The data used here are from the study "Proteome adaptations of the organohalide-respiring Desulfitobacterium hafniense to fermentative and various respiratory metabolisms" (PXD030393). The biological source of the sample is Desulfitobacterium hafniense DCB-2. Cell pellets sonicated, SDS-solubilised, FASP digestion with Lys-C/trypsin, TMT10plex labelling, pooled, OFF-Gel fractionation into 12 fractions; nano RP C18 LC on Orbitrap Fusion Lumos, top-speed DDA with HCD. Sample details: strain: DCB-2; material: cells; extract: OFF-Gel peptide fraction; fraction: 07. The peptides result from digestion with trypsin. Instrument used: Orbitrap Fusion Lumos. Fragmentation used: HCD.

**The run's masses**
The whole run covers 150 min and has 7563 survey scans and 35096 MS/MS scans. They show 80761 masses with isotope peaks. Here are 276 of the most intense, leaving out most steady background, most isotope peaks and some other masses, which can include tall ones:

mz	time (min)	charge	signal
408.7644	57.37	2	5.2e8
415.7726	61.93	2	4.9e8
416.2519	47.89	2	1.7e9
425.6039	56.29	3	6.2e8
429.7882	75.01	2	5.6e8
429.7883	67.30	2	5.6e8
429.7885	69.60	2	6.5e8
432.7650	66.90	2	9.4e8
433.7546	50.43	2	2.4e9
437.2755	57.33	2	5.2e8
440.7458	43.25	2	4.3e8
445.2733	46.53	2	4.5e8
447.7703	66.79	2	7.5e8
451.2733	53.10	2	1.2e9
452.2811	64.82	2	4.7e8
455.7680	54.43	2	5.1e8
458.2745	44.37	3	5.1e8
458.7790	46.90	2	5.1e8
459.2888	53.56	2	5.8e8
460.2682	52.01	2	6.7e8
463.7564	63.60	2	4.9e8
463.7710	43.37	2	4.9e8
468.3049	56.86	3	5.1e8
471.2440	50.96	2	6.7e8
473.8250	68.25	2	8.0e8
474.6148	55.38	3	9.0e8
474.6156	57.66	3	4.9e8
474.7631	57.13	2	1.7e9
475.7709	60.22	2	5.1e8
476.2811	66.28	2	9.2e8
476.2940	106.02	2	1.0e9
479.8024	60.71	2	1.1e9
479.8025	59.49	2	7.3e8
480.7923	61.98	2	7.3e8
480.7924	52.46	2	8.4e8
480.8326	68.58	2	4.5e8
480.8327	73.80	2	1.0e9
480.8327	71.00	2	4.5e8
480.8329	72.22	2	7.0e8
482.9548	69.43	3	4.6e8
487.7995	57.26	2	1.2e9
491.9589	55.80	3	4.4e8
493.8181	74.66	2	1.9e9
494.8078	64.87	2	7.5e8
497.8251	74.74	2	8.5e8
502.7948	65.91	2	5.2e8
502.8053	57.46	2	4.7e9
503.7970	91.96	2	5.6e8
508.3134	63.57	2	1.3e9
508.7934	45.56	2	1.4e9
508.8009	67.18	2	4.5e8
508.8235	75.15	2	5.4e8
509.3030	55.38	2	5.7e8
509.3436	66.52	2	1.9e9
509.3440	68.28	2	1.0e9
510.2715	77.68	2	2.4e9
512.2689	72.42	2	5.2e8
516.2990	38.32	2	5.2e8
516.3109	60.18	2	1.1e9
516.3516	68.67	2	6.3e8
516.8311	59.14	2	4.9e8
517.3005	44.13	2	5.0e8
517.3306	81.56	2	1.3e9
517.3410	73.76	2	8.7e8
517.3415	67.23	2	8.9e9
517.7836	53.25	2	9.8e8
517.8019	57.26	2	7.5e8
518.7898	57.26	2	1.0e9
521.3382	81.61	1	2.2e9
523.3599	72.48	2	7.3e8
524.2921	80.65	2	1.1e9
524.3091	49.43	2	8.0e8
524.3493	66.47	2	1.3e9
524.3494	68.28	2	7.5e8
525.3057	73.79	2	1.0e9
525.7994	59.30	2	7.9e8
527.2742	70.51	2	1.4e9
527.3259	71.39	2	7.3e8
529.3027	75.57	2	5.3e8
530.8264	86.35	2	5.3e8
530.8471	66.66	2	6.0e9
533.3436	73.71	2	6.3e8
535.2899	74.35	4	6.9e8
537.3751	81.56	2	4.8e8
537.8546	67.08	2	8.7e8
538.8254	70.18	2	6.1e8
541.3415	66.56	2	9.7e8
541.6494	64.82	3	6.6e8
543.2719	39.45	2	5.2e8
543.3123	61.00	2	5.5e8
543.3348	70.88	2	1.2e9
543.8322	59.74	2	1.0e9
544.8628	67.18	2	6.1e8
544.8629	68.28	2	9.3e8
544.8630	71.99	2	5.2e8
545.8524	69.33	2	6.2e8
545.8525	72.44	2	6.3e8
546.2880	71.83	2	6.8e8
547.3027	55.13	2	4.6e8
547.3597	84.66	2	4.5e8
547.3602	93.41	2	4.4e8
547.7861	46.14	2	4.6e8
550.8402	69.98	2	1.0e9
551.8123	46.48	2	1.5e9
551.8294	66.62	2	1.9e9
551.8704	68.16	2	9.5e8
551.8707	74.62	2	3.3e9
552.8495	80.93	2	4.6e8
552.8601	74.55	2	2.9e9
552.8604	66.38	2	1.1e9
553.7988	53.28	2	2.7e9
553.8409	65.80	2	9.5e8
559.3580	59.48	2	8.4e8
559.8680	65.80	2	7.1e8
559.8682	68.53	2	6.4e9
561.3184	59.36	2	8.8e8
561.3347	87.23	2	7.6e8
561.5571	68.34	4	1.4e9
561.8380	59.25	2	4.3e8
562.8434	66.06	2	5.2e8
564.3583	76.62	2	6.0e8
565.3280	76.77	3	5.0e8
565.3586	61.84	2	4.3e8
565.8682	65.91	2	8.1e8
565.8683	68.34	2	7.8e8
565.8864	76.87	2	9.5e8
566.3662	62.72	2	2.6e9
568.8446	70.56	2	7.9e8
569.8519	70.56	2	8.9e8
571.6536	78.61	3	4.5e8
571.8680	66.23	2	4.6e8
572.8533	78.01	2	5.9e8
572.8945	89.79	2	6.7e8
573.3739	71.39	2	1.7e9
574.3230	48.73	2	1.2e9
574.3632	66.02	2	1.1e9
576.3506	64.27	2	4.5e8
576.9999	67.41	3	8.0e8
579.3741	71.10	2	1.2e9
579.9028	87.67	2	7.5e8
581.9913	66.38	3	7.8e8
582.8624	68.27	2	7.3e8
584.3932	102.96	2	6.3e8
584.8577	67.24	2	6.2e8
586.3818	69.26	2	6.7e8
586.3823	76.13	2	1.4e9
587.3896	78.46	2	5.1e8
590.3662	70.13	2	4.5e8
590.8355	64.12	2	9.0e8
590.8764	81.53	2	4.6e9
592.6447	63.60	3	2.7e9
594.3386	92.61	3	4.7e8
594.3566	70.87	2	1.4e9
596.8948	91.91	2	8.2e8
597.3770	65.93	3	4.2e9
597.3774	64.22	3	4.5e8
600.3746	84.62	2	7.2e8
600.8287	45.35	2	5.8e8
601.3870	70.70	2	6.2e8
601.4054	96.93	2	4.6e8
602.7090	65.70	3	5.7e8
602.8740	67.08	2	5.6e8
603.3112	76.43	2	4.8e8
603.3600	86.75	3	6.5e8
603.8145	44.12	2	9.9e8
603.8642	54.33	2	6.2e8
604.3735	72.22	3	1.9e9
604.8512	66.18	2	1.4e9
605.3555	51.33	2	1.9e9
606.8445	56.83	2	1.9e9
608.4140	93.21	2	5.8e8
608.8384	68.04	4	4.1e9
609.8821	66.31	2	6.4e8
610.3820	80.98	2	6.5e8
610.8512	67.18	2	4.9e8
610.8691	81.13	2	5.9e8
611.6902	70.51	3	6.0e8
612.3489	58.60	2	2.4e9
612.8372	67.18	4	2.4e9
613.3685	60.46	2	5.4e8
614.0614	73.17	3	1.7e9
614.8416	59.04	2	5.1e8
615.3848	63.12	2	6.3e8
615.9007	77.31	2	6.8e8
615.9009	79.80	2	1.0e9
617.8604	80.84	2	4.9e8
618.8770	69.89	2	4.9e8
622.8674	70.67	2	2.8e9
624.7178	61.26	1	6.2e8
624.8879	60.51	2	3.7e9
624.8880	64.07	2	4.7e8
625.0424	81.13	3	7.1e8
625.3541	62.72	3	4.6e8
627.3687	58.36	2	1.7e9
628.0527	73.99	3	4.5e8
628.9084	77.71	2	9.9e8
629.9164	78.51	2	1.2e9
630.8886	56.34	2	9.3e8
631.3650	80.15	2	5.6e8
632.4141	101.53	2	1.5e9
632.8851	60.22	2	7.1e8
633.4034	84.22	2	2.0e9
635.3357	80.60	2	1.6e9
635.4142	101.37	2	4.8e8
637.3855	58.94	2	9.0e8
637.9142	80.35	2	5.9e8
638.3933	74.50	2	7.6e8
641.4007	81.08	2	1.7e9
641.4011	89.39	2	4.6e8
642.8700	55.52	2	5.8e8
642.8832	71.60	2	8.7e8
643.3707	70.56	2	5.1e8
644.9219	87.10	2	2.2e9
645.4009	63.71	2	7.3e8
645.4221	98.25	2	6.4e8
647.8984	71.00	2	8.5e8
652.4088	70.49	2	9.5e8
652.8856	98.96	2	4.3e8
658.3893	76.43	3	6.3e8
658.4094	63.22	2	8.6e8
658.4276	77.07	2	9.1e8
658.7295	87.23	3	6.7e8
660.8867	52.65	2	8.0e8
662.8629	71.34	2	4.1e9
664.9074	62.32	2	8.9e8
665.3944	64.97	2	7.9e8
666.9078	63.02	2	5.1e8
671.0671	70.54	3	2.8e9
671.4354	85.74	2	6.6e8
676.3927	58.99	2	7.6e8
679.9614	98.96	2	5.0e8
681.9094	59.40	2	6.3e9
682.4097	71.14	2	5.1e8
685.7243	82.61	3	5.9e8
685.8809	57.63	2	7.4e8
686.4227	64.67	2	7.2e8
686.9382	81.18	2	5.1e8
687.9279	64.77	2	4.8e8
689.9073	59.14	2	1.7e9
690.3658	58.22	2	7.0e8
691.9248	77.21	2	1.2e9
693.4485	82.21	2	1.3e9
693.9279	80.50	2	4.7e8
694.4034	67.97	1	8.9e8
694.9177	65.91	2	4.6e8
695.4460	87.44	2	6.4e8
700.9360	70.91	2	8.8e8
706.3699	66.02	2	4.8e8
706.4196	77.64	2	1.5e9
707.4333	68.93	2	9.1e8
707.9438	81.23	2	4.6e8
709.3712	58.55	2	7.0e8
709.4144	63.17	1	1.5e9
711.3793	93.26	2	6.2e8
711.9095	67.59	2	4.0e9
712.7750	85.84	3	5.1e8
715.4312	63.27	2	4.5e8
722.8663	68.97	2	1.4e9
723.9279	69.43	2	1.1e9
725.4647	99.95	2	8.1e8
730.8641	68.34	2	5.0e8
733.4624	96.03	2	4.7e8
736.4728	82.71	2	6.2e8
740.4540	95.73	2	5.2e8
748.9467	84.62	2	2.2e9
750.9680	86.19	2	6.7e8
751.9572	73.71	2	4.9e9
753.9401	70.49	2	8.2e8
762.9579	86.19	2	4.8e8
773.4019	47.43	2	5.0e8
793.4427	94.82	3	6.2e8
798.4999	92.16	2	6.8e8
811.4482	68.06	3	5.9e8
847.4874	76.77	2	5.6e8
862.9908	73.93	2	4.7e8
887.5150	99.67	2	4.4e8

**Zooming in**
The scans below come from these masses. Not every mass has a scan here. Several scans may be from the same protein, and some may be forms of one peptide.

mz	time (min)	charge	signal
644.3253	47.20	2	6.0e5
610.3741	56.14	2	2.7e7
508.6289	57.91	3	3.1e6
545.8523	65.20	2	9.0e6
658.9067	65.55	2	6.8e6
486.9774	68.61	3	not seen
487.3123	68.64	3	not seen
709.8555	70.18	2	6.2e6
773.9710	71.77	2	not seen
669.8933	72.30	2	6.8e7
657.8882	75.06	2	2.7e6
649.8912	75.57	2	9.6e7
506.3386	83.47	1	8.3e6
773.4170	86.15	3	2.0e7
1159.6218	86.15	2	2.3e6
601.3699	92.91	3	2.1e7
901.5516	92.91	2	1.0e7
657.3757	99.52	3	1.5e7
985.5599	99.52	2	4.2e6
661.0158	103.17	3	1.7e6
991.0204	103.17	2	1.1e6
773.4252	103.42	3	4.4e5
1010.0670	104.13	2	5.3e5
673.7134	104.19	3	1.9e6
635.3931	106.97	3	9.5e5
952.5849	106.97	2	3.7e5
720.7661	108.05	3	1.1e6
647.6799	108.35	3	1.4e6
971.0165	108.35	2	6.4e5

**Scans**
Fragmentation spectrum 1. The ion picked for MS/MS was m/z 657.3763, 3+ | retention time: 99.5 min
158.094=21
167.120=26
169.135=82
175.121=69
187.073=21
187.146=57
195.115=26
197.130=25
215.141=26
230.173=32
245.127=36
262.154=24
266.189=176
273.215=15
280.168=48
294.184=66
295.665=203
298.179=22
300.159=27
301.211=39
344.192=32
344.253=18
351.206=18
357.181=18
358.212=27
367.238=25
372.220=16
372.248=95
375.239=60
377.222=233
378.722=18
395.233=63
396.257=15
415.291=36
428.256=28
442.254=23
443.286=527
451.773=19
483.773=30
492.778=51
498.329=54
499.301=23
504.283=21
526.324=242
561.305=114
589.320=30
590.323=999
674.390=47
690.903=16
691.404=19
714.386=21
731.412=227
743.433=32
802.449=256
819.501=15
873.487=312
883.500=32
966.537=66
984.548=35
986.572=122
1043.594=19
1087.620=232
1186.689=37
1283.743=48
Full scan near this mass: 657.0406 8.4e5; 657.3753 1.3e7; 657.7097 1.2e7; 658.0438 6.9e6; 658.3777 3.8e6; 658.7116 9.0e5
Peptide: [+229.1629]-AAAM[+15.9949]PPVTIAAGLGELSR
P(correct): 99%
Protein: Reductive dehalogenase (Dhaf_0713, B8FVZ1)
Annotation: 158.094 y1-NH3 | 167.120 int PP-CO | 169.135 int PV-CO | 175.121 y1 | 187.073 int GE | 187.146 int TI-CO | 195.115 int PP | 197.130 int PV | 215.141 int TI | 230.173 tag ion | 245.127 y2-NH3 | 262.154 y2 | 273.215 a1 | 280.168 int PVT-H2O | 294.184 int PPV | 298.179 int PVT | 300.159 int LGE | 301.211 b1 | 344.253 a2 | 357.181 int GLGE | 358.212 y3-NH3 | 372.248 b2 | 375.239 y3 | 395.233 int PPVT | 415.291 a3 | 443.286 b3 | 504.283 y4 | 526.324 b4-CH4SO | 561.305 y5 | 590.323 b4 | 674.390 y6 | 690.903 y14²⁺ | 691.404 y14²⁺ M+1 | 714.386 y7-NH3 | 731.412 y7 | 802.449 y8 | 819.501 b7-CH4SO | 873.487 y9 | 883.500 b7 | 966.537 b8-H2O | 984.548 b8 | 986.572 y10 | 1087.620 y11 | 1186.689 y12 | 1283.743 y13

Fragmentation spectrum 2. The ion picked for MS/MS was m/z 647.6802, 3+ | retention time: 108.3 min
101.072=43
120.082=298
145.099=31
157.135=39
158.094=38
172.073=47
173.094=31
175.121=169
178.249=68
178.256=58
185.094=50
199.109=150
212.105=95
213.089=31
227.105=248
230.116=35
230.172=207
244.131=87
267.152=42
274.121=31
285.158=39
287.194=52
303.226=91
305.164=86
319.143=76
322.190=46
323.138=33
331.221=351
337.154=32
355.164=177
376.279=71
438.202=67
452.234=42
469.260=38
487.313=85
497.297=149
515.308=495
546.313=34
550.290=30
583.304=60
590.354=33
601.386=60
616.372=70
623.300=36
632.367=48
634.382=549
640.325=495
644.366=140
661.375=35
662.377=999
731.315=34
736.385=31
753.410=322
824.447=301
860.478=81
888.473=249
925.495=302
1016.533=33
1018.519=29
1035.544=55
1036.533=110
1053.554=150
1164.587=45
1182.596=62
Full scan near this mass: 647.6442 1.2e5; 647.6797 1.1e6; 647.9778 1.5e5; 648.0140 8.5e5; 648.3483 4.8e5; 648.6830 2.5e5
Peptide: [+229.1629]-TPSFPEQTAIGNFFR
P(correct): 99%
Protein: Restriction modification system DNA specificity domain protein (Dhaf_3951, B8FSH6)
Annotation: 101.072 imm(Q) | 120.082 imm(F) | 145.099 int TA-CO | 158.094 y1-NH3 | 172.073 int GN | 173.094 int TA | 175.121 y1 | 185.094 int PS | 199.109 int PE-CO | 212.105 int QT-H2O | 227.105 int PE | 230.116 int QT | 230.172 tag ion | 285.158 int IGN | 303.226 a1 | 305.164 y2-NH3 | 319.143 int GNF | 322.190 y2 | 331.221 b1 | 337.154 int PEQ-H2O | 355.164 int PEQ | 452.234 y3-NH3 | 469.260 y3 | 487.313 a3 | 497.297 b3-H2O | 515.308 b3 | 583.304 y4 | 623.300 y5-NH3 | 634.382 a4 | 640.325 y5 | 644.366 b4-H2O | 662.377 b4 | 736.385 y6-NH3 | 753.410 y6 | 824.447 y7 | 860.478 a6 | 888.473 b6 | 925.495 y8 | 1016.533 b7 | 1035.544 y9-H2O | 1036.533 y9-NH3 | 1053.554 y9 | 1164.587 y10-H2O | 1182.596 y10

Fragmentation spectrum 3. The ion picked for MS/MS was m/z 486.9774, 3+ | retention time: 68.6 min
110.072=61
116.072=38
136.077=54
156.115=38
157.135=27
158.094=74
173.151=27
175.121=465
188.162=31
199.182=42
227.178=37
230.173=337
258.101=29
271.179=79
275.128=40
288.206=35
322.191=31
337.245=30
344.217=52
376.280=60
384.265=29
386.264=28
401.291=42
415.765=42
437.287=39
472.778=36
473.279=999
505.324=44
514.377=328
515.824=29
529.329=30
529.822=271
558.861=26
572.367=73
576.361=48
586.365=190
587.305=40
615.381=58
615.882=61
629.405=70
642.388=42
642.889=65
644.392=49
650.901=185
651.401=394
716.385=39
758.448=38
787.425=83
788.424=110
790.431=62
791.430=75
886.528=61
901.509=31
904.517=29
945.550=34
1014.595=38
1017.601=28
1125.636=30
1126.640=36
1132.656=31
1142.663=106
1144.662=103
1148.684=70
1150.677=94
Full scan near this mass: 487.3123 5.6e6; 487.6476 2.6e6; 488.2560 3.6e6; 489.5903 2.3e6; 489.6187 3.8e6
Peptide: [+229.1629]-NK[+229.1629]EDILIR
P(correct): 99%
Protein: Transcriptional regulator, TetR family (Dhaf_4533, B8FWN6)
Annotation: 158.094 y1-NH3 | 175.121 y1 | 199.182 int IL-CO | 227.178 int IL | 230.173 tag ion | 271.179 y2-NH3 | 288.206 y2 | 344.217 b1 | 384.265 y3-NH3 | 401.291 y3 | 415.765 b3²⁺ | 473.279 b4²⁺ | 514.377 y4 | 529.822 b5²⁺ | 586.365 b6²⁺ | 629.405 y5 | 758.448 y6 | 945.550 b4

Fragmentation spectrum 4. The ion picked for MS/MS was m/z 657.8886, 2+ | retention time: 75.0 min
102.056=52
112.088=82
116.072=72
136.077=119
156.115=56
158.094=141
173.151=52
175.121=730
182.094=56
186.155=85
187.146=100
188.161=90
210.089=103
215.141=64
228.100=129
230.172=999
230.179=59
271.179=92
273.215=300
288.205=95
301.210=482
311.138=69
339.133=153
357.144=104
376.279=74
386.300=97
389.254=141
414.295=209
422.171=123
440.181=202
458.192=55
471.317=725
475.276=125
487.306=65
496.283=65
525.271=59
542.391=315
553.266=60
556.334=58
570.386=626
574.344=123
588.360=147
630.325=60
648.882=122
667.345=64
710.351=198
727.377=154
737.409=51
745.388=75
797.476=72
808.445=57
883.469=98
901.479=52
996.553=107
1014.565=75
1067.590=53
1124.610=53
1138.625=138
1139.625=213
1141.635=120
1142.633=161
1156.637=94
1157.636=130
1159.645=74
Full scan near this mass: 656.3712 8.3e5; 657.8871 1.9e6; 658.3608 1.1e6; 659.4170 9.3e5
Peptide: [+229.1629]-ALGVP[+15.9949]NETLR
P(correct): 70%
Protein: Carboxymuconolactone decarboxylase (Dhaf_3400, B8FPI6), if the peptide is right
Annotation: 102.056 imm(E) | 112.088 imm(R-NH3) | 158.094 y1-NH3 | 175.121 y1 | 187.146 int TL-CO | 215.141 int TL | 228.100 int P[+15.9949]N | 230.172 tag ion | 271.179 y2-NH3 | 273.215 a1 | 288.205 y2 | 301.210 b1 | 339.133 int P[+15.9949]NE-H2O | 357.144 int P[+15.9949]NE | 386.300 a2 | 389.254 y3 | 414.295 b2 | 458.192 int P[+15.9949]NET | 471.317 b3 | 542.391 a4 | 570.386 b4 | 648.882 parent-H2O²⁺ | 727.377 y6-H2O | 745.388 y6 | 797.476 b6 | 883.469 y8-H2O | 901.479 y8 | 996.553 y9-H2O | 1014.565 y9

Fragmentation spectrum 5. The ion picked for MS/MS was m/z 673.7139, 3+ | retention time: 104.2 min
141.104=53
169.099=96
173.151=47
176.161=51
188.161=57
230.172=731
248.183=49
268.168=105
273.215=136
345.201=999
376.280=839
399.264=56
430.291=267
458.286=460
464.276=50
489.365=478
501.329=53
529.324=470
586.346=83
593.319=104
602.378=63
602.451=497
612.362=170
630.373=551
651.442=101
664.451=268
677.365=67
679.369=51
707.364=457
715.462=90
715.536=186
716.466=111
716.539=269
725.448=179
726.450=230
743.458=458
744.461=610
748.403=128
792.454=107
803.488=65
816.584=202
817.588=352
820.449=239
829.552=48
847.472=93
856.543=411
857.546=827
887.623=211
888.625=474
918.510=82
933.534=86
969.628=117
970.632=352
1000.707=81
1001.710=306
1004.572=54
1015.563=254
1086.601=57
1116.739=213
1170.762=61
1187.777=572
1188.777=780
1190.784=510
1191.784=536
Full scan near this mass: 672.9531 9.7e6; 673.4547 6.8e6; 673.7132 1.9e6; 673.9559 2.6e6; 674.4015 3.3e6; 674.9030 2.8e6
Peptide: [+229.1629]-SFENILAPAVASNTLSR
P(correct): 90%
Protein: Restriction modification system DNA specificity domain protein (Dhaf_3951, B8FSH6)
Annotation: 230.172 tag ion | 464.276 b2 | 593.319 b3 | 677.365 y6 | 679.369 a4 | 707.364 b4 | 748.403 y7 | 792.454 a5 | 820.449 b5 | 847.472 y8 | 918.510 y9 | 933.534 b6 | 1004.572 b7 | 1015.563 y10 | 1086.601 y11
Probable second peptide in the scan: [+229.1629]-DIATILIK[+229.1629], charge 2, m/z 672.95; its peaks: 376.280 y1 | 458.286 b2 | 489.365 y2 | 529.324 b3 | 602.451 y3 | 630.373 b4 | 715.536 y4 | 743.458 b5 | 816.584 y5 | 856.543 b6 | 887.623 y6 | 969.628 b7 | 1000.707 y7

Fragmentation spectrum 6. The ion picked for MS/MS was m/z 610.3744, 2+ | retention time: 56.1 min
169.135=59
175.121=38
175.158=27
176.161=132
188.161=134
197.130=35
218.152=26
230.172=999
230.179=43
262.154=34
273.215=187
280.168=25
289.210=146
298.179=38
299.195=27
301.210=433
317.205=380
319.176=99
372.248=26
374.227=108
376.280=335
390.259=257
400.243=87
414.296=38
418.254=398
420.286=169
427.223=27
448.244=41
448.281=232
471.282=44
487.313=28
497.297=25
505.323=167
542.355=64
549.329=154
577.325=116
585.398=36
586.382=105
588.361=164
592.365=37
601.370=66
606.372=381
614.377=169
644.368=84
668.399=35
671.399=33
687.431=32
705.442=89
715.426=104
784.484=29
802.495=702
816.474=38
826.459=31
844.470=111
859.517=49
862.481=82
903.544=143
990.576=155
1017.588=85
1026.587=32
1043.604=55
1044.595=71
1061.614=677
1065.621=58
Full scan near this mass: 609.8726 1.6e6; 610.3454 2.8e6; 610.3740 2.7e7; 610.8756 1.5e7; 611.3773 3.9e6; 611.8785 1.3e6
Peptide: [+229.1629]-STPVTEK[+229.1629]
P(correct): 99%
Protein: Reductive dehalogenase (Dhaf_0713, B8FVZ1)
Annotation: 169.135 int PV-CO | 197.130 int PV | 230.172 tag ion | 280.168 int TPV-H2O | 289.210 a1 | 298.179 int TPV | 317.205 b1 | 376.280 y1 | 390.259 a2 | 400.243 b2-H2O | 418.254 b2 | 427.223 int PVTE | 487.313 a3 | 497.297 b3-H2O | 505.323 y2 | 586.382 a4 | 588.361 y3-H2O | 601.370 parent-H2O²⁺ | 606.372 y3 | 614.377 b4 | 687.431 y4-H2O | 705.442 y4 | 715.426 b5 | 784.484 y5-H2O | 802.495 y5 | 816.474 a6 | 826.459 b6-H2O | 844.470 b6 | 903.544 y6

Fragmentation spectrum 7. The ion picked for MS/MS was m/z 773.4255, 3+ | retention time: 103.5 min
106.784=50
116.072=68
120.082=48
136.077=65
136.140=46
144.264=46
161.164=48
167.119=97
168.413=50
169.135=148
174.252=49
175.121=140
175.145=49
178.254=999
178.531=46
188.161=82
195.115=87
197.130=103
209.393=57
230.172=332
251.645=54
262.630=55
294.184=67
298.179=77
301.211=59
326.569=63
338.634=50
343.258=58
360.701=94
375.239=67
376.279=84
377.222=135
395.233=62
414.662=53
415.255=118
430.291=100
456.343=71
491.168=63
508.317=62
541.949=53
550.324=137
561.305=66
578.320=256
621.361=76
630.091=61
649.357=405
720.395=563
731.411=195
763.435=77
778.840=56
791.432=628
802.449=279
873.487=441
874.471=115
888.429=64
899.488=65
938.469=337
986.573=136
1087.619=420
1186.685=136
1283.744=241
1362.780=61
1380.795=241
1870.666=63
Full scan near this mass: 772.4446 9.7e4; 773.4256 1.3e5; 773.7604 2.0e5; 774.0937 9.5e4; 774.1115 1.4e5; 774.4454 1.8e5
Against scan 1, this peptide measures about 348.15 Da heavier. The peaks in common include that scan's y5, y7, y8, y9, y10, y11, y12 and y13. Moved by the same mass: scan 1's b2 to 720.395 (b5 here), b3 to 791.432 (b6 here), b4 to 938.469 (b7 here).
Peptide: [+229.1629]-ANYAAAM[+15.9949]PPVTIAAGLGELSR
P(correct): 99%
Protein: Reductive dehalogenase (Dhaf_0713, B8FVZ1)
Annotation: 136.077 imm(Y) | 167.119 int PP-CO | 169.135 int PV-CO | 175.121 y1 | 195.115 int PP | 197.130 int PV | 230.172 tag ion | 294.184 int PPV | 298.179 int PVT | 301.211 b1 | 375.239 y3 | 395.233 int PPVT | 415.255 b2 | 508.317 int PPVTI | 550.324 a3 | 561.305 y5 | 578.320 b3 | 621.361 a4 | 649.357 b4 | 720.395 b5 | 731.411 y7 | 763.435 a6 | 791.432 b6 | 802.449 y8 | 873.487 y9 | 874.471 b7-CH4SO | 938.469 b7 | 986.573 y10 | 1087.619 y11 | 1186.685 y12 | 1283.744 y13 | 1362.780 y14-H2O | 1380.795 y14

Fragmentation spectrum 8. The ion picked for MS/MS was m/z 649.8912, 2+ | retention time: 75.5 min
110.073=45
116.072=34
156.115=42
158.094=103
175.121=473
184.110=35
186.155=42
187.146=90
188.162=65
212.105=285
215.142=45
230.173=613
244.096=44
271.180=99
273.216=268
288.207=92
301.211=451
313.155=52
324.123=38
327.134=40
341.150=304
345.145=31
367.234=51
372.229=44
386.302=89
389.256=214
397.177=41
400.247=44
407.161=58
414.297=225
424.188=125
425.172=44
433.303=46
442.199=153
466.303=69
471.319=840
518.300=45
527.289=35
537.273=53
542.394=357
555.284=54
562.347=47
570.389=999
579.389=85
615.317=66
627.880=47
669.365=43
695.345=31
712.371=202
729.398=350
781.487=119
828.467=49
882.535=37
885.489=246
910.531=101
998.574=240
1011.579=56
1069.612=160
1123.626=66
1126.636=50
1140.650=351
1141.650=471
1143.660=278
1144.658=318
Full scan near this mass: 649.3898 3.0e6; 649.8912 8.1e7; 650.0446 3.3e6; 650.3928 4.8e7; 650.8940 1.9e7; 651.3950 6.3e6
Peptide: [+229.1629]-ALGVPNETLR
P(correct): 99%
Protein: Carboxymuconolactone decarboxylase (Dhaf_3400, B8FPI6)
Annotation: 158.094 y1-NH3 | 175.121 y1 | 184.110 int PN-CO | 187.146 int TL-CO | 212.105 int PN | 215.142 int TL | 230.173 tag ion | 244.096 int NE | 271.180 y2-NH3 | 273.216 a1 | 288.207 y2 | 301.211 b1 | 327.134 int NET-H2O | 341.150 int PNE | 345.145 int NET | 372.229 y3-NH3 | 386.302 a2 | 389.256 y3 | 414.297 b2 | 442.199 int PNET | 471.319 b3 | 518.300 y4 | 542.394 a4 | 555.284 int PNETL | 570.389 b4 | 615.317 y5-NH3 | 712.371 y6-NH3 | 729.398 y6 | 781.487 b6 | 828.467 y7 | 882.535 a7 | 885.489 y8 | 910.531 b7 | 998.574 y9 | 1011.579 b8

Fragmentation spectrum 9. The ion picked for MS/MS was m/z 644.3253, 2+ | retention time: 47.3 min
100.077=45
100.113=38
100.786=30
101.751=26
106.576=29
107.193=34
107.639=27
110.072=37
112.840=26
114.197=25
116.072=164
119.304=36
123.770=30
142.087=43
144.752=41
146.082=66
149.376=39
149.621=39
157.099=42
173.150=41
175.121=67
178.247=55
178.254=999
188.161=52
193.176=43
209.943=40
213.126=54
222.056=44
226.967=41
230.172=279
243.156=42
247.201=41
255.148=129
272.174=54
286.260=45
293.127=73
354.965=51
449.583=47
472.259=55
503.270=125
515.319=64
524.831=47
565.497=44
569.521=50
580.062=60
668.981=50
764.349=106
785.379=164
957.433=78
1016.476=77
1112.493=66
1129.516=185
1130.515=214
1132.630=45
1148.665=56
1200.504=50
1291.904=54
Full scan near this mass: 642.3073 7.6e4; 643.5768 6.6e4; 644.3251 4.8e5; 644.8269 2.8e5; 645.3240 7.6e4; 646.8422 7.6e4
Peptide: [+229.1629]-TGDC[+57.0215]TVH[+15.9949]PR
P(correct): 70%
Protein: Reductive dehalogenase (Dhaf_0713, B8FVZ1), if the peptide is right
Annotation: 110.072 imm(H) | 175.121 y1 | 230.172 tag ion | 255.148 y2-NH3 | 272.174 y2 | 503.270 b3 | 764.349 b5 | 785.379 y6 | 957.433 y8 | 1016.476 b7

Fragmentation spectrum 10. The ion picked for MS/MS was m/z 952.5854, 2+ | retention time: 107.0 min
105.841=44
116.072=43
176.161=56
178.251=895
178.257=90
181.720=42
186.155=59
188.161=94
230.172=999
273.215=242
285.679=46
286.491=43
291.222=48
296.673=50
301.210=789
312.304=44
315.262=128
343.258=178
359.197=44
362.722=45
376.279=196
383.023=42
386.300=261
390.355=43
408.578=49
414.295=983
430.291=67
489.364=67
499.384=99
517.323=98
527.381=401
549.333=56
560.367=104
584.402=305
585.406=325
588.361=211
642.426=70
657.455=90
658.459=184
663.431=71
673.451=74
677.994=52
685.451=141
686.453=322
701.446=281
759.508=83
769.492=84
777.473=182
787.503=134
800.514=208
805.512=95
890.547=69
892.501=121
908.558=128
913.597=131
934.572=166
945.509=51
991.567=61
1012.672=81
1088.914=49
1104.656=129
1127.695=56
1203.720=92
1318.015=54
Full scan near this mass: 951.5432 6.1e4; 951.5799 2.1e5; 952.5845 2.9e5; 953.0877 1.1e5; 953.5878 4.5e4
Peptide: [+229.1629]-LSSAIVLVDNSSLK[+229.1629]
P(correct): 99%
Protein: Ig domain protein group 2 domain protein (Dhaf_4476, B8FWI0)
Annotation: 230.172 tag ion | 315.262 a1 | 343.258 b1 | 359.197 int SSAI | 376.279 y1 | 430.291 b2 | 489.364 y2 | 517.323 b3 | 560.367 a4 | 588.361 b4 | 663.431 y4 | 673.451 a5 | 701.446 b5 | 777.473 y5 | 800.514 b6 | 892.501 y6 | 913.597 b7 | 991.567 y7 | 1012.672 b8 | 1104.656 y8 | 1127.695 b9 | 1203.720 y9

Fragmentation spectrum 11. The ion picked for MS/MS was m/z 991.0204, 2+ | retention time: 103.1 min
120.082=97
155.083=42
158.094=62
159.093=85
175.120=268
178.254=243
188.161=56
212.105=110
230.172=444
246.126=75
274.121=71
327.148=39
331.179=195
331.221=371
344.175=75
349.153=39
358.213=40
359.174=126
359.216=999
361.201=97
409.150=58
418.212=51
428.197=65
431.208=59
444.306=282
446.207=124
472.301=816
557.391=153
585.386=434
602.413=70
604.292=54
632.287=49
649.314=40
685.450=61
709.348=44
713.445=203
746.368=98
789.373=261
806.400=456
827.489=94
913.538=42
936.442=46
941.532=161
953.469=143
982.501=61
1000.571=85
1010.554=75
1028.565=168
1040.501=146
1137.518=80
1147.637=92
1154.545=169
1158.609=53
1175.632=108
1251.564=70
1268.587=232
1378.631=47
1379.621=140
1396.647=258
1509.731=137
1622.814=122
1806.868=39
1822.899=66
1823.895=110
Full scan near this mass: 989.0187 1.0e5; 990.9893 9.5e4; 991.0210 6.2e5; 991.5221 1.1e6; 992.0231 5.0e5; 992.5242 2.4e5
Peptide: [+229.1629]-ELIQNNSFPGGFSWR
P(correct): 99%
Protein: Carboxyl-terminal protease (Dhaf_4427, B8FVN0)
Annotation: 120.082 imm(F) | 155.083 int PG | 158.094 y1-NH3 | 159.093 imm(W) | 175.120 y1 | 212.105 int PGG | 230.172 tag ion | 246.126 int SW-CO | 274.121 int SW | 331.221 a1 | 344.175 y2-NH3 | 349.153 int NSF | 359.174 int FPGG | 359.216 b1 | 361.201 y2 | 431.208 y3-NH3 | 444.306 a2 | 446.207 int NSFP | 472.301 b2 | 557.391 a3 | 585.386 b3 | 632.287 int PGGFSW | 685.450 a4 | 709.348 y6 | 713.445 b4 | 746.368 y13-H2O²⁺ | 789.373 y7-NH3 | 806.400 y7 | 827.489 b5 | 913.538 a6 | 936.442 y8-NH3 | 941.532 b6 | 953.469 y8 | 982.501 parent-NH3²⁺ | 1000.571 a7 | 1010.554 b7-H2O | 1028.565 b7 | 1040.501 y9 | 1137.518 y10-NH3 | 1147.637 a8 | 1154.545 y10 | 1158.609 b8-NH3 | 1175.632 b8 | 1251.564 y11-NH3 | 1268.587 y11 | 1378.631 y12-H2O | 1379.621 y12-NH3 | 1396.647 y12 | 1509.731 y13 | 1622.814 y14

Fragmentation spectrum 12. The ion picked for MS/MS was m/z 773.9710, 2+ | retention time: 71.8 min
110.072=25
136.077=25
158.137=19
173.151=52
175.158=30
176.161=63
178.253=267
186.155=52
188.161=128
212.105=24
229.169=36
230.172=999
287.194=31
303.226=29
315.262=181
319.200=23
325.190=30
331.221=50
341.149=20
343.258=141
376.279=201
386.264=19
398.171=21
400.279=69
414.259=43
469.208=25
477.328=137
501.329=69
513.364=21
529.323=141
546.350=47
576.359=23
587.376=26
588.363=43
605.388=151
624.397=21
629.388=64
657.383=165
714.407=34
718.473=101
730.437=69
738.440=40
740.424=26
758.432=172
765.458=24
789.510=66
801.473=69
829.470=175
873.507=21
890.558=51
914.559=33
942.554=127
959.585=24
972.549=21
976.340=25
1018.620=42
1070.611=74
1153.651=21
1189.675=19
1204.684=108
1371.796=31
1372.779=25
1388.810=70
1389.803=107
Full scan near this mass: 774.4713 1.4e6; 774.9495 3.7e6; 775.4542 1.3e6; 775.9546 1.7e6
Peptide: [+229.1629]-IGEQTALQTK[+229.1629]
P(correct): 99%
Protein: Carboxyl-terminal protease (Dhaf_4427, B8FVN0)
Annotation: 230.172 tag ion | 315.262 a1 | 343.258 b1 | 376.279 y1 | 400.279 b2 | 477.328 y2 | 501.329 a3 | 529.323 b3 | 587.376 y3-H2O | 588.363 y3-NH3 | 605.388 y3 | 629.388 a4 | 657.383 b4 | 718.473 y4 | 730.437 a5 | 740.424 b5-H2O | 758.432 b5 | 765.458 parent-NH3²⁺ | 789.510 y5 | 801.473 a6 | 829.470 b6 | 890.558 y6 | 914.559 a7 | 942.554 b7 | 1018.620 y7 | 1070.611 b8 | 1153.651 b9-H2O | 1204.684 y9

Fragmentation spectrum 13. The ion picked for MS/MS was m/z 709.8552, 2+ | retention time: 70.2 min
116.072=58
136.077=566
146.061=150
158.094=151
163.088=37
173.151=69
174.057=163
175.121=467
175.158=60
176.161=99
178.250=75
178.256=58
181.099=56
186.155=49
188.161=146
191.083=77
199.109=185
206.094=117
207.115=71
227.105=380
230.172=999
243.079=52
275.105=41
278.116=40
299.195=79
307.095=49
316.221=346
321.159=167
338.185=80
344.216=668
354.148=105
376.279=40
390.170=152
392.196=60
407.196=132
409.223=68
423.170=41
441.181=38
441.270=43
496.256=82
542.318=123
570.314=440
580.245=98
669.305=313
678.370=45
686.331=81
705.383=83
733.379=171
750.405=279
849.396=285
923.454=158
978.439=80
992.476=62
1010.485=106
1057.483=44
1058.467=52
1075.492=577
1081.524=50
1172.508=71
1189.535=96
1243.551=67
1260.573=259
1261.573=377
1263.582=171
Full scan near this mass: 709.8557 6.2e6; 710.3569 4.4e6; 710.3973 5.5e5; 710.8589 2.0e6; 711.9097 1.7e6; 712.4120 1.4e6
Peptide: [+229.1629]-NPEYW[+3.9949]SAYR
P(correct): 90%
Protein: Carboxyl-terminal protease (Dhaf_4427, B8FVN0)
Annotation: 136.077 imm(Y) | 158.094 y1-NH3 | 175.121 y1 | 199.109 int PE-CO | 227.105 int PE | 230.172 tag ion | 278.116 int W[+3.9949]S | 316.221 a1 | 321.159 y2-NH3 | 338.185 y2 | 344.216 b1 | 354.148 int YW[+3.9949] | 390.170 int PEY | 392.196 y3-NH3 | 409.223 y3 | 423.170 int YW[+3.9949]S-H2O | 441.181 int YW[+3.9949]S | 441.270 b2 | 496.256 y4 | 542.318 a3 | 570.314 b3 | 580.245 int PEYW[+3.9949] | 669.305 y5-NH3 | 686.331 y5 | 705.383 a4 | 733.379 b4 | 849.396 y6 | 923.454 b5 | 978.439 y7 | 992.476 b6-H2O | 1010.485 b6 | 1057.483 y8-H2O | 1058.467 y8-NH3 | 1075.492 y8 | 1081.524 b7

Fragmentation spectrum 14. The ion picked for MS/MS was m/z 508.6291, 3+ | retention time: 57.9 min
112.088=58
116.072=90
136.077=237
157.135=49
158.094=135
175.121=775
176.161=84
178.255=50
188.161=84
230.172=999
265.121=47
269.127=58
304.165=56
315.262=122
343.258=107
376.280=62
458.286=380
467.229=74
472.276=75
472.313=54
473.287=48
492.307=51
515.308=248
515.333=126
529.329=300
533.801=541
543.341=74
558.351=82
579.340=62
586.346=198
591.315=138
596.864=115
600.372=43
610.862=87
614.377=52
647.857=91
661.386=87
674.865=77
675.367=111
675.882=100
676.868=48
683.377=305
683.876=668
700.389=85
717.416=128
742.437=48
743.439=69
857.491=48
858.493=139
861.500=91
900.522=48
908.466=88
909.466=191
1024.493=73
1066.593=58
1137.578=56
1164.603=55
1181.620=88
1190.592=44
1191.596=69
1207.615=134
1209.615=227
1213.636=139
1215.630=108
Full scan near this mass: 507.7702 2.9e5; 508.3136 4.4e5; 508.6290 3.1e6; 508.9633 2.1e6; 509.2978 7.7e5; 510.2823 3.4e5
Peptide: [+229.1629]-IDGANK[+229.1629]YER
P(correct): 99%
Protein: Ig domain protein group 2 domain protein (Dhaf_4476, B8FWI0)
Annotation: 112.088 imm(R-NH3) | 136.077 imm(Y) | 158.094 y1-NH3 | 175.121 y1 | 230.172 tag ion | 304.165 y2 | 315.262 a1 | 343.258 b1 | 458.286 b2 | 467.229 y3 | 472.313 int NK[+229.1629] | 515.308 b3 | 529.329 b6²⁺ | 533.801 y7²⁺ | 558.351 a4 | 586.346 b4 | 591.315 y8²⁺ | 600.372 int GANK[+229.1629] | 610.862 b7²⁺ | 700.389 b5 | 1066.593 y7 | 1164.603 y8-NH3 | 1181.620 y8

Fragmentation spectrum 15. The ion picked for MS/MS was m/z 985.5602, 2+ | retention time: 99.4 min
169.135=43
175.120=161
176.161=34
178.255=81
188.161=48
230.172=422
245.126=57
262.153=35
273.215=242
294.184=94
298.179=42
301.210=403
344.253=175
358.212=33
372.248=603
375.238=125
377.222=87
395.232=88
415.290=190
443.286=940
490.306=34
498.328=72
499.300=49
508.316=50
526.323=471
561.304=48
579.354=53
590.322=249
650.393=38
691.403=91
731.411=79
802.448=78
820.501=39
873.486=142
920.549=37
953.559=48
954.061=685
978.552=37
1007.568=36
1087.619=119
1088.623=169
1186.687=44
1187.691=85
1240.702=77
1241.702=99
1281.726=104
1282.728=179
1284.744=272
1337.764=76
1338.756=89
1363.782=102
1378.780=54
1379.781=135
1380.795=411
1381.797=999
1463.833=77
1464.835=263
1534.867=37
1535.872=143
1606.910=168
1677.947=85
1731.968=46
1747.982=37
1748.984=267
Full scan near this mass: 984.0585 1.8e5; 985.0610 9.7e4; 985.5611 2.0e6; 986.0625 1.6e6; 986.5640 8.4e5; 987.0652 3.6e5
The same neutral mass as scan 1, at another charge and at about the same time. Recurring here: that scan's y2, y3, y5, y7, y8, y9, y11 and y12.
Peptide: [+229.1629]-AAAM[+15.9949]PPVTIAAGLGELSR
P(correct): 99%
Protein: Reductive dehalogenase (Dhaf_0713, B8FVZ1)
Annotation: 175.120 y1 | 230.172 tag ion | 245.126 y2-NH3 | 262.153 y2 | 273.215 a1 | 294.184 int PPV | 298.179 int PVT | 301.210 b1 | 344.253 a2 | 358.212 y3-NH3 | 372.248 b2 | 375.238 y3 | 395.232 int PPVT | 415.290 a3 | 443.286 b3 | 508.316 int PPVTI | 526.323 b4-CH4SO | 561.304 y5 | 579.354 int PPVTIA | 590.322 b4 | 731.411 y7 | 802.448 y8 | 873.486 y9 | 920.549 b8-CH4SO | 953.559 parent-CH4SO²⁺ | 1087.619 y11 | 1186.687 y12 | 1380.795 y14 | 1463.833 y15-CH4SO | 1534.867 y16-CH4SO

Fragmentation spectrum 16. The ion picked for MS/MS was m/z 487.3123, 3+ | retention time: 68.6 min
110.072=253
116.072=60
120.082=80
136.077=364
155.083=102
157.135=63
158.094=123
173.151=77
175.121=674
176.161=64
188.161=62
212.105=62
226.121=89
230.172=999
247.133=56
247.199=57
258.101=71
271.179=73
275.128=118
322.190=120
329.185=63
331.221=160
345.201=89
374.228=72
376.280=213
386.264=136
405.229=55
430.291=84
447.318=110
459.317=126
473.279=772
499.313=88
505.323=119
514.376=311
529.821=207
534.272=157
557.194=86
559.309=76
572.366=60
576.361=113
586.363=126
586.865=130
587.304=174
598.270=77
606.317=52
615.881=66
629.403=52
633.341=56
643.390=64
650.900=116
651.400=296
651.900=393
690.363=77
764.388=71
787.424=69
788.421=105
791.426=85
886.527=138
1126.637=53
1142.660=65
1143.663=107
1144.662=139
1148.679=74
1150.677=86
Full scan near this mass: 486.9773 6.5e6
Peptide: [+229.1629]-NK[+229.1629]EDILIR picked at isotope +1
P(correct): 99%
Protein: Transcriptional regulator, TetR family (Dhaf_4533, B8FWN6)
Annotation: 158.094 y1-NH3 | 175.121 y1 | 230.172 tag ion | 271.179 y2-NH3 | 473.279 b4²⁺ | 514.376 y4 | 529.821 b5²⁺ | 586.363 b6²⁺ | 586.865 b6²⁺ M+1 | 629.403 y5

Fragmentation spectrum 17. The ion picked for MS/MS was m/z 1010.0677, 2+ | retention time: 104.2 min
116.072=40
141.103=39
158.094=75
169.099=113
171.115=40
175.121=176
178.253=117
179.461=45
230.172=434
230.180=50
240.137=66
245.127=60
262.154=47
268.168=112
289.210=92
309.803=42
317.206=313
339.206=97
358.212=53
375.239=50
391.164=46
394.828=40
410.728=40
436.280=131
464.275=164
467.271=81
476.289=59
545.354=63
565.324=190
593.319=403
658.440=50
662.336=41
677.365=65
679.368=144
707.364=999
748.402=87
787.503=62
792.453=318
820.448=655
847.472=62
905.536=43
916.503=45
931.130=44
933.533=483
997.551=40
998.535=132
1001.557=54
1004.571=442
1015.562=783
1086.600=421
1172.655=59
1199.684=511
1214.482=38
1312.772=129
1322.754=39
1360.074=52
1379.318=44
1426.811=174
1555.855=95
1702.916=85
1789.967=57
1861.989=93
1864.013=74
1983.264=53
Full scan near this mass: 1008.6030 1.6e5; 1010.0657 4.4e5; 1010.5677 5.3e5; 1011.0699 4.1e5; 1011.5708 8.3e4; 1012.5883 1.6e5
The same neutral mass as scan 5, in a different charge state and at about the same time. Recurring here: that scan's b5, b6, b7, y6, y7, y8, y10 and y11.
Peptide: [+229.1629]-SFENILAPAVASNTLSR
P(correct): 99%
Protein: Restriction modification system DNA specificity domain protein (Dhaf_3951, B8FSH6)
Annotation: 141.103 int AP-CO | 158.094 y1-NH3 | 169.099 int AP | 171.115 int AV | 175.121 y1 | 230.172 tag ion | 240.137 int APA | 245.127 y2-NH3 | 262.154 y2 | 268.168 int PAV | 289.210 a1 | 317.206 b1 | 339.206 int APAV | 358.212 y3-NH3 | 375.239 y3 | 391.164 int FEN | 436.280 a2 | 464.275 b2 | 476.289 y4 | 565.324 a3 | 593.319 b3 | 677.365 y6 | 679.368 a4 | 707.364 b4 | 748.402 y7 | 792.453 a5 | 820.448 b5 | 847.472 y8 | 905.536 a6 | 916.503 b6-NH3 | 933.533 b6 | 997.551 y10-H2O | 998.535 y10-NH3 | 1001.557 parent-NH3²⁺ | 1004.571 b7 | 1015.562 y10 | 1086.600 y11 | 1172.655 b9 | 1199.684 y12 | 1312.772 y13 | 1426.811 y14 | 1555.855 y15 | 1702.916 y16

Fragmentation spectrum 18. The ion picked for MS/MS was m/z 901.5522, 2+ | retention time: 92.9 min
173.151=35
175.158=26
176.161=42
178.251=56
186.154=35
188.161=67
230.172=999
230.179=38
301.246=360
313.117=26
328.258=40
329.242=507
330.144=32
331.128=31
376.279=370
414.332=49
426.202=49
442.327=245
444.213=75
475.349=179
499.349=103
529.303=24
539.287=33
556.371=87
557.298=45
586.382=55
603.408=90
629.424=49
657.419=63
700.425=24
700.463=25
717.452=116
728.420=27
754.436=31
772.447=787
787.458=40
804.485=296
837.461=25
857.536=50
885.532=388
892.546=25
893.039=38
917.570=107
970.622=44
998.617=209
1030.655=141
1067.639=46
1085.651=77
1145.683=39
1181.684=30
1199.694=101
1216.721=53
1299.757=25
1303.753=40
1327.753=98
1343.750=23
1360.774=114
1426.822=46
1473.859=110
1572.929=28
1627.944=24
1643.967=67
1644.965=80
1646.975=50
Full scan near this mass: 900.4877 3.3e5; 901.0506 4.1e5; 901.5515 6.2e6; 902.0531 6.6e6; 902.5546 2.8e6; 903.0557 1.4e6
Peptide: [+229.1629]-VLGGTDLISNQVK[+229.1629]
P(correct): 99%
Protein: Ig domain protein group 2 domain protein (Dhaf_4476, B8FWI0)
Annotation: 230.172 tag ion | 301.246 a1 | 329.242 b1 | 330.144 int SNQ | 331.128 int GGTD | 376.279 y1 | 414.332 a2 | 442.327 b2 | 475.349 y2 | 499.349 b3 | 556.371 b4 | 586.382 y3-NH3 | 603.408 y3 | 629.424 a5 | 657.419 b5 | 700.425 y4-NH3 | 717.452 y4 | 754.436 b6-H2O | 772.447 b6 | 787.458 y5-NH3 | 804.485 y5 | 857.536 a7 | 885.532 b7 | 892.546 parent-H2O²⁺ | 893.039 parent-NH3²⁺ | 917.570 y6 | 970.622 a8 | 998.617 b8 | 1030.655 y7 | 1067.639 b9-H2O | 1085.651 b9 | 1145.683 y8 | 1181.684 b10-H2O | 1199.694 b10 | 1299.757 a11 | 1303.753 y10 | 1327.753 b11 | 1343.750 y11-NH3 | 1360.774 y11 | 1426.822 b12 | 1473.859 y12

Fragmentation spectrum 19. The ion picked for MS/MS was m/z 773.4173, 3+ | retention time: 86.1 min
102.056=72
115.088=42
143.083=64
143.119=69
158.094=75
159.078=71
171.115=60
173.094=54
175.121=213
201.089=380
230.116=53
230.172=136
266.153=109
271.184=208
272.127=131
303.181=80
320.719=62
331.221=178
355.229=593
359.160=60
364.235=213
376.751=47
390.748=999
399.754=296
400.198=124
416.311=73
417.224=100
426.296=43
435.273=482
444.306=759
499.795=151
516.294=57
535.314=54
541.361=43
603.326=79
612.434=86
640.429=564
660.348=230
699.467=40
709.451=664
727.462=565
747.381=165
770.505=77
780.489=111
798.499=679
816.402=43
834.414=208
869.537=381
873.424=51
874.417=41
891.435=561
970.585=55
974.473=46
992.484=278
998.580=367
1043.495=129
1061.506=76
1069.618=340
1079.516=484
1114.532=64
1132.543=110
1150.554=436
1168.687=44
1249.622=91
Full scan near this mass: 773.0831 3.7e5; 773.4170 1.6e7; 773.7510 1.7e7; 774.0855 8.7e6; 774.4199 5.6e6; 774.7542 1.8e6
Peptide: [+229.1629]-TLPVSAAEAVASTGSSGSVNGAR
P(correct): 99%
Protein: Reductive dehalogenase (Dhaf_0713, B8FVZ1)
Annotation: 102.056 imm(E) | 115.088 int AA-CO | 143.083 int AA | 143.119 int AV-CO | 158.094 y1-NH3 | 159.078 int SA | 171.115 int AV | 173.094 int AE-CO | 175.121 y1 | 201.089 int AE | 230.116 int SAA | 230.172 tag ion | 272.127 int AAE | 303.181 y3 | 331.221 b1 | 359.160 int SAAE | 400.198 y4-NH3 | 416.311 a2 | 417.224 y4 | 426.296 b2-H2O | 444.306 b2 | 516.294 y5 | 541.361 b3 | 603.326 y6 | 612.434 a4 | 640.429 b4 | 660.348 y7 | 699.467 a5 | 709.451 b5-H2O | 727.462 b5 | 747.381 y8 | 770.505 a6 | 780.489 b6-H2O | 798.499 b6 | 816.402 y9-H2O | 834.414 y9 | 869.537 b7 | 873.424 y10-H2O | 874.417 y10-NH3 | 891.435 y10 | 970.585 a8 | 974.473 y11-H2O | 992.484 y11 | 998.580 b8 | 1061.506 y12-H2O | 1069.618 b9 | 1079.516 y12 | 1132.543 y13-H2O | 1150.554 y13 | 1168.687 b10 | 1249.622 y14

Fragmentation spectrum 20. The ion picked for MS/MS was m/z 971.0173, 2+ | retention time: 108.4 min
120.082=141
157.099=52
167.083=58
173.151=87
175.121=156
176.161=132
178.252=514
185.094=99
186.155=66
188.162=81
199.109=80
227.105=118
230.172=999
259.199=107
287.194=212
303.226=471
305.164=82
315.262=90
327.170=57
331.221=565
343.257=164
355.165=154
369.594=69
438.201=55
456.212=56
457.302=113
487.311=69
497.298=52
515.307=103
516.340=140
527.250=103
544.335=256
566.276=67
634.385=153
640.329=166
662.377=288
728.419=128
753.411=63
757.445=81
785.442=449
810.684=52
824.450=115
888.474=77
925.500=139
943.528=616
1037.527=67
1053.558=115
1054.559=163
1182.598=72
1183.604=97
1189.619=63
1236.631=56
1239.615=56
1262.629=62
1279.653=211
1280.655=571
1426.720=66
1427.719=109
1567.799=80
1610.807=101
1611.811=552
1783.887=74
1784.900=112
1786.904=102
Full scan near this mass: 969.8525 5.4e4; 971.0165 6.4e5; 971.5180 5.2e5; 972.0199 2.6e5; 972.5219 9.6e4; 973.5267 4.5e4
The same neutral mass as scan 2, at another charge and at about the same time. Recurring here: scan 2's b6, y1, y5, y6, y7, y8, y9 and y10.
Peptide: [+229.1629]-TPSFPEQTAIGNFFR
P(correct): 99%
Protein: Restriction modification system DNA specificity domain protein (Dhaf_3951, B8FSH6)
Annotation: 120.082 imm(F) | 175.121 y1 | 230.172 tag ion | 303.226 a1 | 305.164 y2-NH3 | 331.221 b1 | 355.165 int PEQ | 456.212 int PEQT | 487.311 a3 | 497.298 b3-H2O | 515.307 b3 | 527.250 int PEQTA | 566.276 y4-NH3 | 634.385 a4 | 640.329 y5 | 662.377 b4 | 753.411 y6 | 824.450 y7 | 888.474 b6 | 925.500 y8 | 1053.558 y9 | 1182.598 y10 | 1183.604 y10 M+1 | 1262.629 y11-NH3 | 1279.653 y11 | 1426.720 y12 | 1427.719 y12 M+1 | 1610.807 y14

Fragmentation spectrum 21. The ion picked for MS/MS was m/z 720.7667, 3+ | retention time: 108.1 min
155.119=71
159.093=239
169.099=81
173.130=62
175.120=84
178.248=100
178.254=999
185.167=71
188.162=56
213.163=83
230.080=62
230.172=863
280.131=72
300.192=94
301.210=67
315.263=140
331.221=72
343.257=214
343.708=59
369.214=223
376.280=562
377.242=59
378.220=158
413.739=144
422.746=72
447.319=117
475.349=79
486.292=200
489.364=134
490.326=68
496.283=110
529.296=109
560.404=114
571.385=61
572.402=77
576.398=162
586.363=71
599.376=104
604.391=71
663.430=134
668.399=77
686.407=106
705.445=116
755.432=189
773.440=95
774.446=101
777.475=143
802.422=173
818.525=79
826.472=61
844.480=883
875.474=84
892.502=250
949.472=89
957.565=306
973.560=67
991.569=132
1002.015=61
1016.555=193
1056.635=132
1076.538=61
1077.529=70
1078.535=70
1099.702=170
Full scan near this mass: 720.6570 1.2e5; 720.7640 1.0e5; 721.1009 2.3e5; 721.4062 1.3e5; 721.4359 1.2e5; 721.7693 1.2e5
Compared with scan 10, the neutral mass is about 256.12 Da heavier. Shared peaks include that scan's y1, y2, y4, y5, y6 and y7. Moved by the same mass: that scan's b1 to 599.376 (b4 here), b2 to 686.407 (b5 here), b3 to 773.440 (b6 here), b4 to 844.480 (b7 here), b5 to 957.565 (b8 here).
Peptide: [+229.1629]-AANLSSAIVLVDNSSLK[+229.1629]
P(correct): 99%
Protein: Ig domain protein group 2 domain protein (Dhaf_4476, B8FWI0)
Annotation: 230.172 tag ion | 301.210 b1 | 376.280 y1 | 486.292 b3 | 489.364 y2 | 571.385 a4 | 576.398 y3 | 599.376 b4 | 663.430 y4 | 668.399 b5-H2O | 686.407 b5 | 755.432 b6-H2O | 773.440 b6 | 777.475 y5 | 826.472 b7-H2O | 844.480 b7 | 875.474 y6-NH3 | 892.502 y6 | 957.565 b8 | 973.560 y7-H2O | 991.569 y7 | 1056.635 b9

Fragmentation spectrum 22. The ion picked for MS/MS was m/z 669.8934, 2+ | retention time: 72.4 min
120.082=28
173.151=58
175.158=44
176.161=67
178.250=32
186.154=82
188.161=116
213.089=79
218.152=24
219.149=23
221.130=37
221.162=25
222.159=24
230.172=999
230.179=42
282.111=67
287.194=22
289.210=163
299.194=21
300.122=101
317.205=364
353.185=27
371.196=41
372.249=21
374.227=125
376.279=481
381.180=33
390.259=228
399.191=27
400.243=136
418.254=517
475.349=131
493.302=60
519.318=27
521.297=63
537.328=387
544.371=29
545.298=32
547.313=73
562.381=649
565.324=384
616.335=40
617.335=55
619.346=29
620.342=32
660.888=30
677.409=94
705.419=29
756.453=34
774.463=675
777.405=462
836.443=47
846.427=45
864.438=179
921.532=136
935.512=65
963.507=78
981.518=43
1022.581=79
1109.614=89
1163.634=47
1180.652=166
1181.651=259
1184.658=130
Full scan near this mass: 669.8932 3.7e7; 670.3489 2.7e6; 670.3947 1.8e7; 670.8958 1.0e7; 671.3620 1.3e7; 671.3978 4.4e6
Peptide: [+229.1629]-STFPDSVK[+229.1629]
P(correct): 99%
Protein: Ig domain protein group 2 domain protein (Dhaf_4476, B8FWI0)
Annotation: 120.082 imm(F) | 213.089 int PD | 230.172 tag ion | 282.111 int PDS-H2O | 289.210 a1 | 300.122 int PDS | 317.205 b1 | 376.279 y1 | 390.259 a2 | 399.191 int PDSV | 400.243 b2-H2O | 418.254 b2 | 475.349 y2 | 537.328 a3 | 544.371 y3-H2O | 547.313 b3-H2O | 562.381 y3 | 565.324 b3 | 660.888 parent-H2O²⁺ | 677.409 y4 | 756.453 y5-H2O | 774.463 y5 | 777.405 b5 | 836.443 a6 | 846.427 b6-H2O | 864.438 b6 | 921.532 y6 | 935.512 a7 | 963.507 b7 | 1022.581 y7

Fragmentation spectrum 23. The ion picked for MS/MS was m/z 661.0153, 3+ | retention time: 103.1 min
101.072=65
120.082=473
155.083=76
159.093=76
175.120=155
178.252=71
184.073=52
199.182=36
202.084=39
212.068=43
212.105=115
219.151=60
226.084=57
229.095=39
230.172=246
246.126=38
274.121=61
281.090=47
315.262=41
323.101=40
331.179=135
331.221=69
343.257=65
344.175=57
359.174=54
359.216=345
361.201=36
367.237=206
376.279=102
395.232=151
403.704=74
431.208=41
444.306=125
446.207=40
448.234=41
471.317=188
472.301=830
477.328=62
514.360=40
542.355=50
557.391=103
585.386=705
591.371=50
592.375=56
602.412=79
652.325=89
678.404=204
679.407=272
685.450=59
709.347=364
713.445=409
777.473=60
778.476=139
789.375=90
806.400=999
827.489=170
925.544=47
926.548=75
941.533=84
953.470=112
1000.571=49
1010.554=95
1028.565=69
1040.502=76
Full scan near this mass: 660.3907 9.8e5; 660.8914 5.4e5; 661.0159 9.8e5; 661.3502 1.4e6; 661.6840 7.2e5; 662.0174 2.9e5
Same neutral mass as scan 11, in a different charge state and at about the same time. The peaks in common include scan 11's b6, b7, y1, y2, y6, y7, y8 and y9.
Peptide: [+229.1629]-ELIQNNSFPGGFSWR
P(correct): 99%
Protein: Carboxyl-terminal protease (Dhaf_4427, B8FVN0)
Annotation: 101.072 imm(Q) | 120.082 imm(F) | 155.083 int PG | 159.093 imm(W) | 175.120 y1 | 184.073 int NS-H2O | 202.084 int NS | 212.105 int PGG | 229.095 int NN | 230.172 tag ion | 246.126 int SW-CO | 274.121 int SW | 331.221 a1 | 344.175 y2-NH3 | 359.174 int FPGG | 359.216 b1 | 361.201 y2 | 403.704 y7²⁺ | 431.208 y3-NH3 | 444.306 a2 | 446.207 int NSFP | 448.234 y3 | 472.301 b2 | 557.391 a3 | 585.386 b3 | 652.325 y5 | 685.450 a4 | 709.347 y6 | 713.445 b4 | 789.375 y7-NH3 | 806.400 y7 | 827.489 b5 | 941.533 b6 | 953.470 y8 | 1000.571 a7 | 1010.554 b7-H2O | 1028.565 b7 | 1040.502 y9

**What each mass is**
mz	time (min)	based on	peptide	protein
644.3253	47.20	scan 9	[+229.1629]-TGDC[+57.0215]TVH[+15.9949]PR (uncertain)	Reductive dehalogenase (B8FVZ1), if the peptide is right
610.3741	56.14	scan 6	[+229.1629]-STPVTEK[+229.1629]	Reductive dehalogenase (B8FVZ1)
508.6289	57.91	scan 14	[+229.1629]-IDGANK[+229.1629]YER	Ig domain protein group 2 domain protein (B8FWI0)
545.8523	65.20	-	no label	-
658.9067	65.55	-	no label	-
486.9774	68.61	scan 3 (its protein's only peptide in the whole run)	[+229.1629]-NK[+229.1629]EDILIR	Transcriptional regulator, TetR family (B8FWN6) (rests on one peptide)
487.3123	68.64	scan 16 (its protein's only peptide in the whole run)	[+229.1629]-NK[+229.1629]EDILIR picked at isotope +1	Transcriptional regulator, TetR family (B8FWN6) (rests on one peptide)
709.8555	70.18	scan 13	[+229.1629]-NPEYW[+3.9949]SAYR	Carboxyl-terminal protease (B8FVN0)
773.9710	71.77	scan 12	[+229.1629]-IGEQTALQTK[+229.1629]	Carboxyl-terminal protease (B8FVN0)
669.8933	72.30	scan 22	[+229.1629]-STFPDSVK[+229.1629]	Ig domain protein group 2 domain protein (B8FWI0)
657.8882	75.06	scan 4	[+229.1629]-ALGVP[+15.9949]NETLR (uncertain)	Carboxymuconolactone decarboxylase (B8FPI6), if the peptide is right
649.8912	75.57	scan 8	[+229.1629]-ALGVPNETLR	Carboxymuconolactone decarboxylase (B8FPI6)
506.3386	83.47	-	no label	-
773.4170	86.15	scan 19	[+229.1629]-TLPVSAAEAVASTGSSGSVNGAR	Reductive dehalogenase (B8FVZ1)
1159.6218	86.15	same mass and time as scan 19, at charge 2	[+229.1629]-TLPVSAAEAVASTGSSGSVNGAR	Reductive dehalogenase (B8FVZ1)
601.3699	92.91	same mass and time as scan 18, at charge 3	[+229.1629]-VLGGTDLISNQVK[+229.1629]	Ig domain protein group 2 domain protein (B8FWI0)
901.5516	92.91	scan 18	[+229.1629]-VLGGTDLISNQVK[+229.1629]	Ig domain protein group 2 domain protein (B8FWI0)
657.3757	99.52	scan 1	[+229.1629]-AAAM[+15.9949]PPVTIAAGLGELSR	Reductive dehalogenase (B8FVZ1)
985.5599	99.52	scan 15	[+229.1629]-AAAM[+15.9949]PPVTIAAGLGELSR	Reductive dehalogenase (B8FVZ1)
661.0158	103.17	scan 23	[+229.1629]-ELIQNNSFPGGFSWR	Carboxyl-terminal protease (B8FVN0)
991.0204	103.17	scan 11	[+229.1629]-ELIQNNSFPGGFSWR	Carboxyl-terminal protease (B8FVN0)
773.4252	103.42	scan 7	[+229.1629]-ANYAAAM[+15.9949]PPVTIAAGLGELSR	Reductive dehalogenase (B8FVZ1)
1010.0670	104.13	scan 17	[+229.1629]-SFENILAPAVASNTLSR	Restriction modification system DNA specificity domain protein (B8FSH6)
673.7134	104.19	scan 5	[+229.1629]-SFENILAPAVASNTLSR	Restriction modification system DNA specificity domain protein (B8FSH6)
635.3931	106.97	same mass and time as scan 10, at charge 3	[+229.1629]-LSSAIVLVDNSSLK[+229.1629]	Ig domain protein group 2 domain protein (B8FWI0)
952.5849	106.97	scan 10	[+229.1629]-LSSAIVLVDNSSLK[+229.1629]	Ig domain protein group 2 domain protein (B8FWI0)
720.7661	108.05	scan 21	[+229.1629]-AANLSSAIVLVDNSSLK[+229.1629]	Ig domain protein group 2 domain protein (B8FWI0)
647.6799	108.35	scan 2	[+229.1629]-TPSFPEQTAIGNFFR	Restriction modification system DNA specificity domain protein (B8FSH6)
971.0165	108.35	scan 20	[+229.1629]-TPSFPEQTAIGNFFR	Restriction modification system DNA specificity domain protein (B8FSH6)

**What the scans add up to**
- Scans 1, 6, 7, 15 and 19: 4 peptides of Reductive dehalogenase (Dhaf_0713, B8FVZ1). These scans cover residues 42-64, 214-220 and 281-301 of its 458 residues. Scan 9 may belong here too.
- Scans 2, 5, 17 and 20: 2 peptides of Restriction modification system DNA specificity domain protein (Dhaf_3951, B8FSH6). These scans cover residues 145-159 and 210-226 of its 406 residues.
- Scans 10, 14, 18, 21 and 22: 5 peptides of Ig domain protein group 2 domain protein (Dhaf_4476, B8FWI0). These scans cover residues 433-440, 453-465, 474-482 and 517-533 of its 570 residues.
- Scans 11, 12, 13 and 23: 3 peptides of Carboxyl-terminal protease (Dhaf_4427, B8FVN0). These scans cover residues 252-261 and 407-430 of its 554 residues.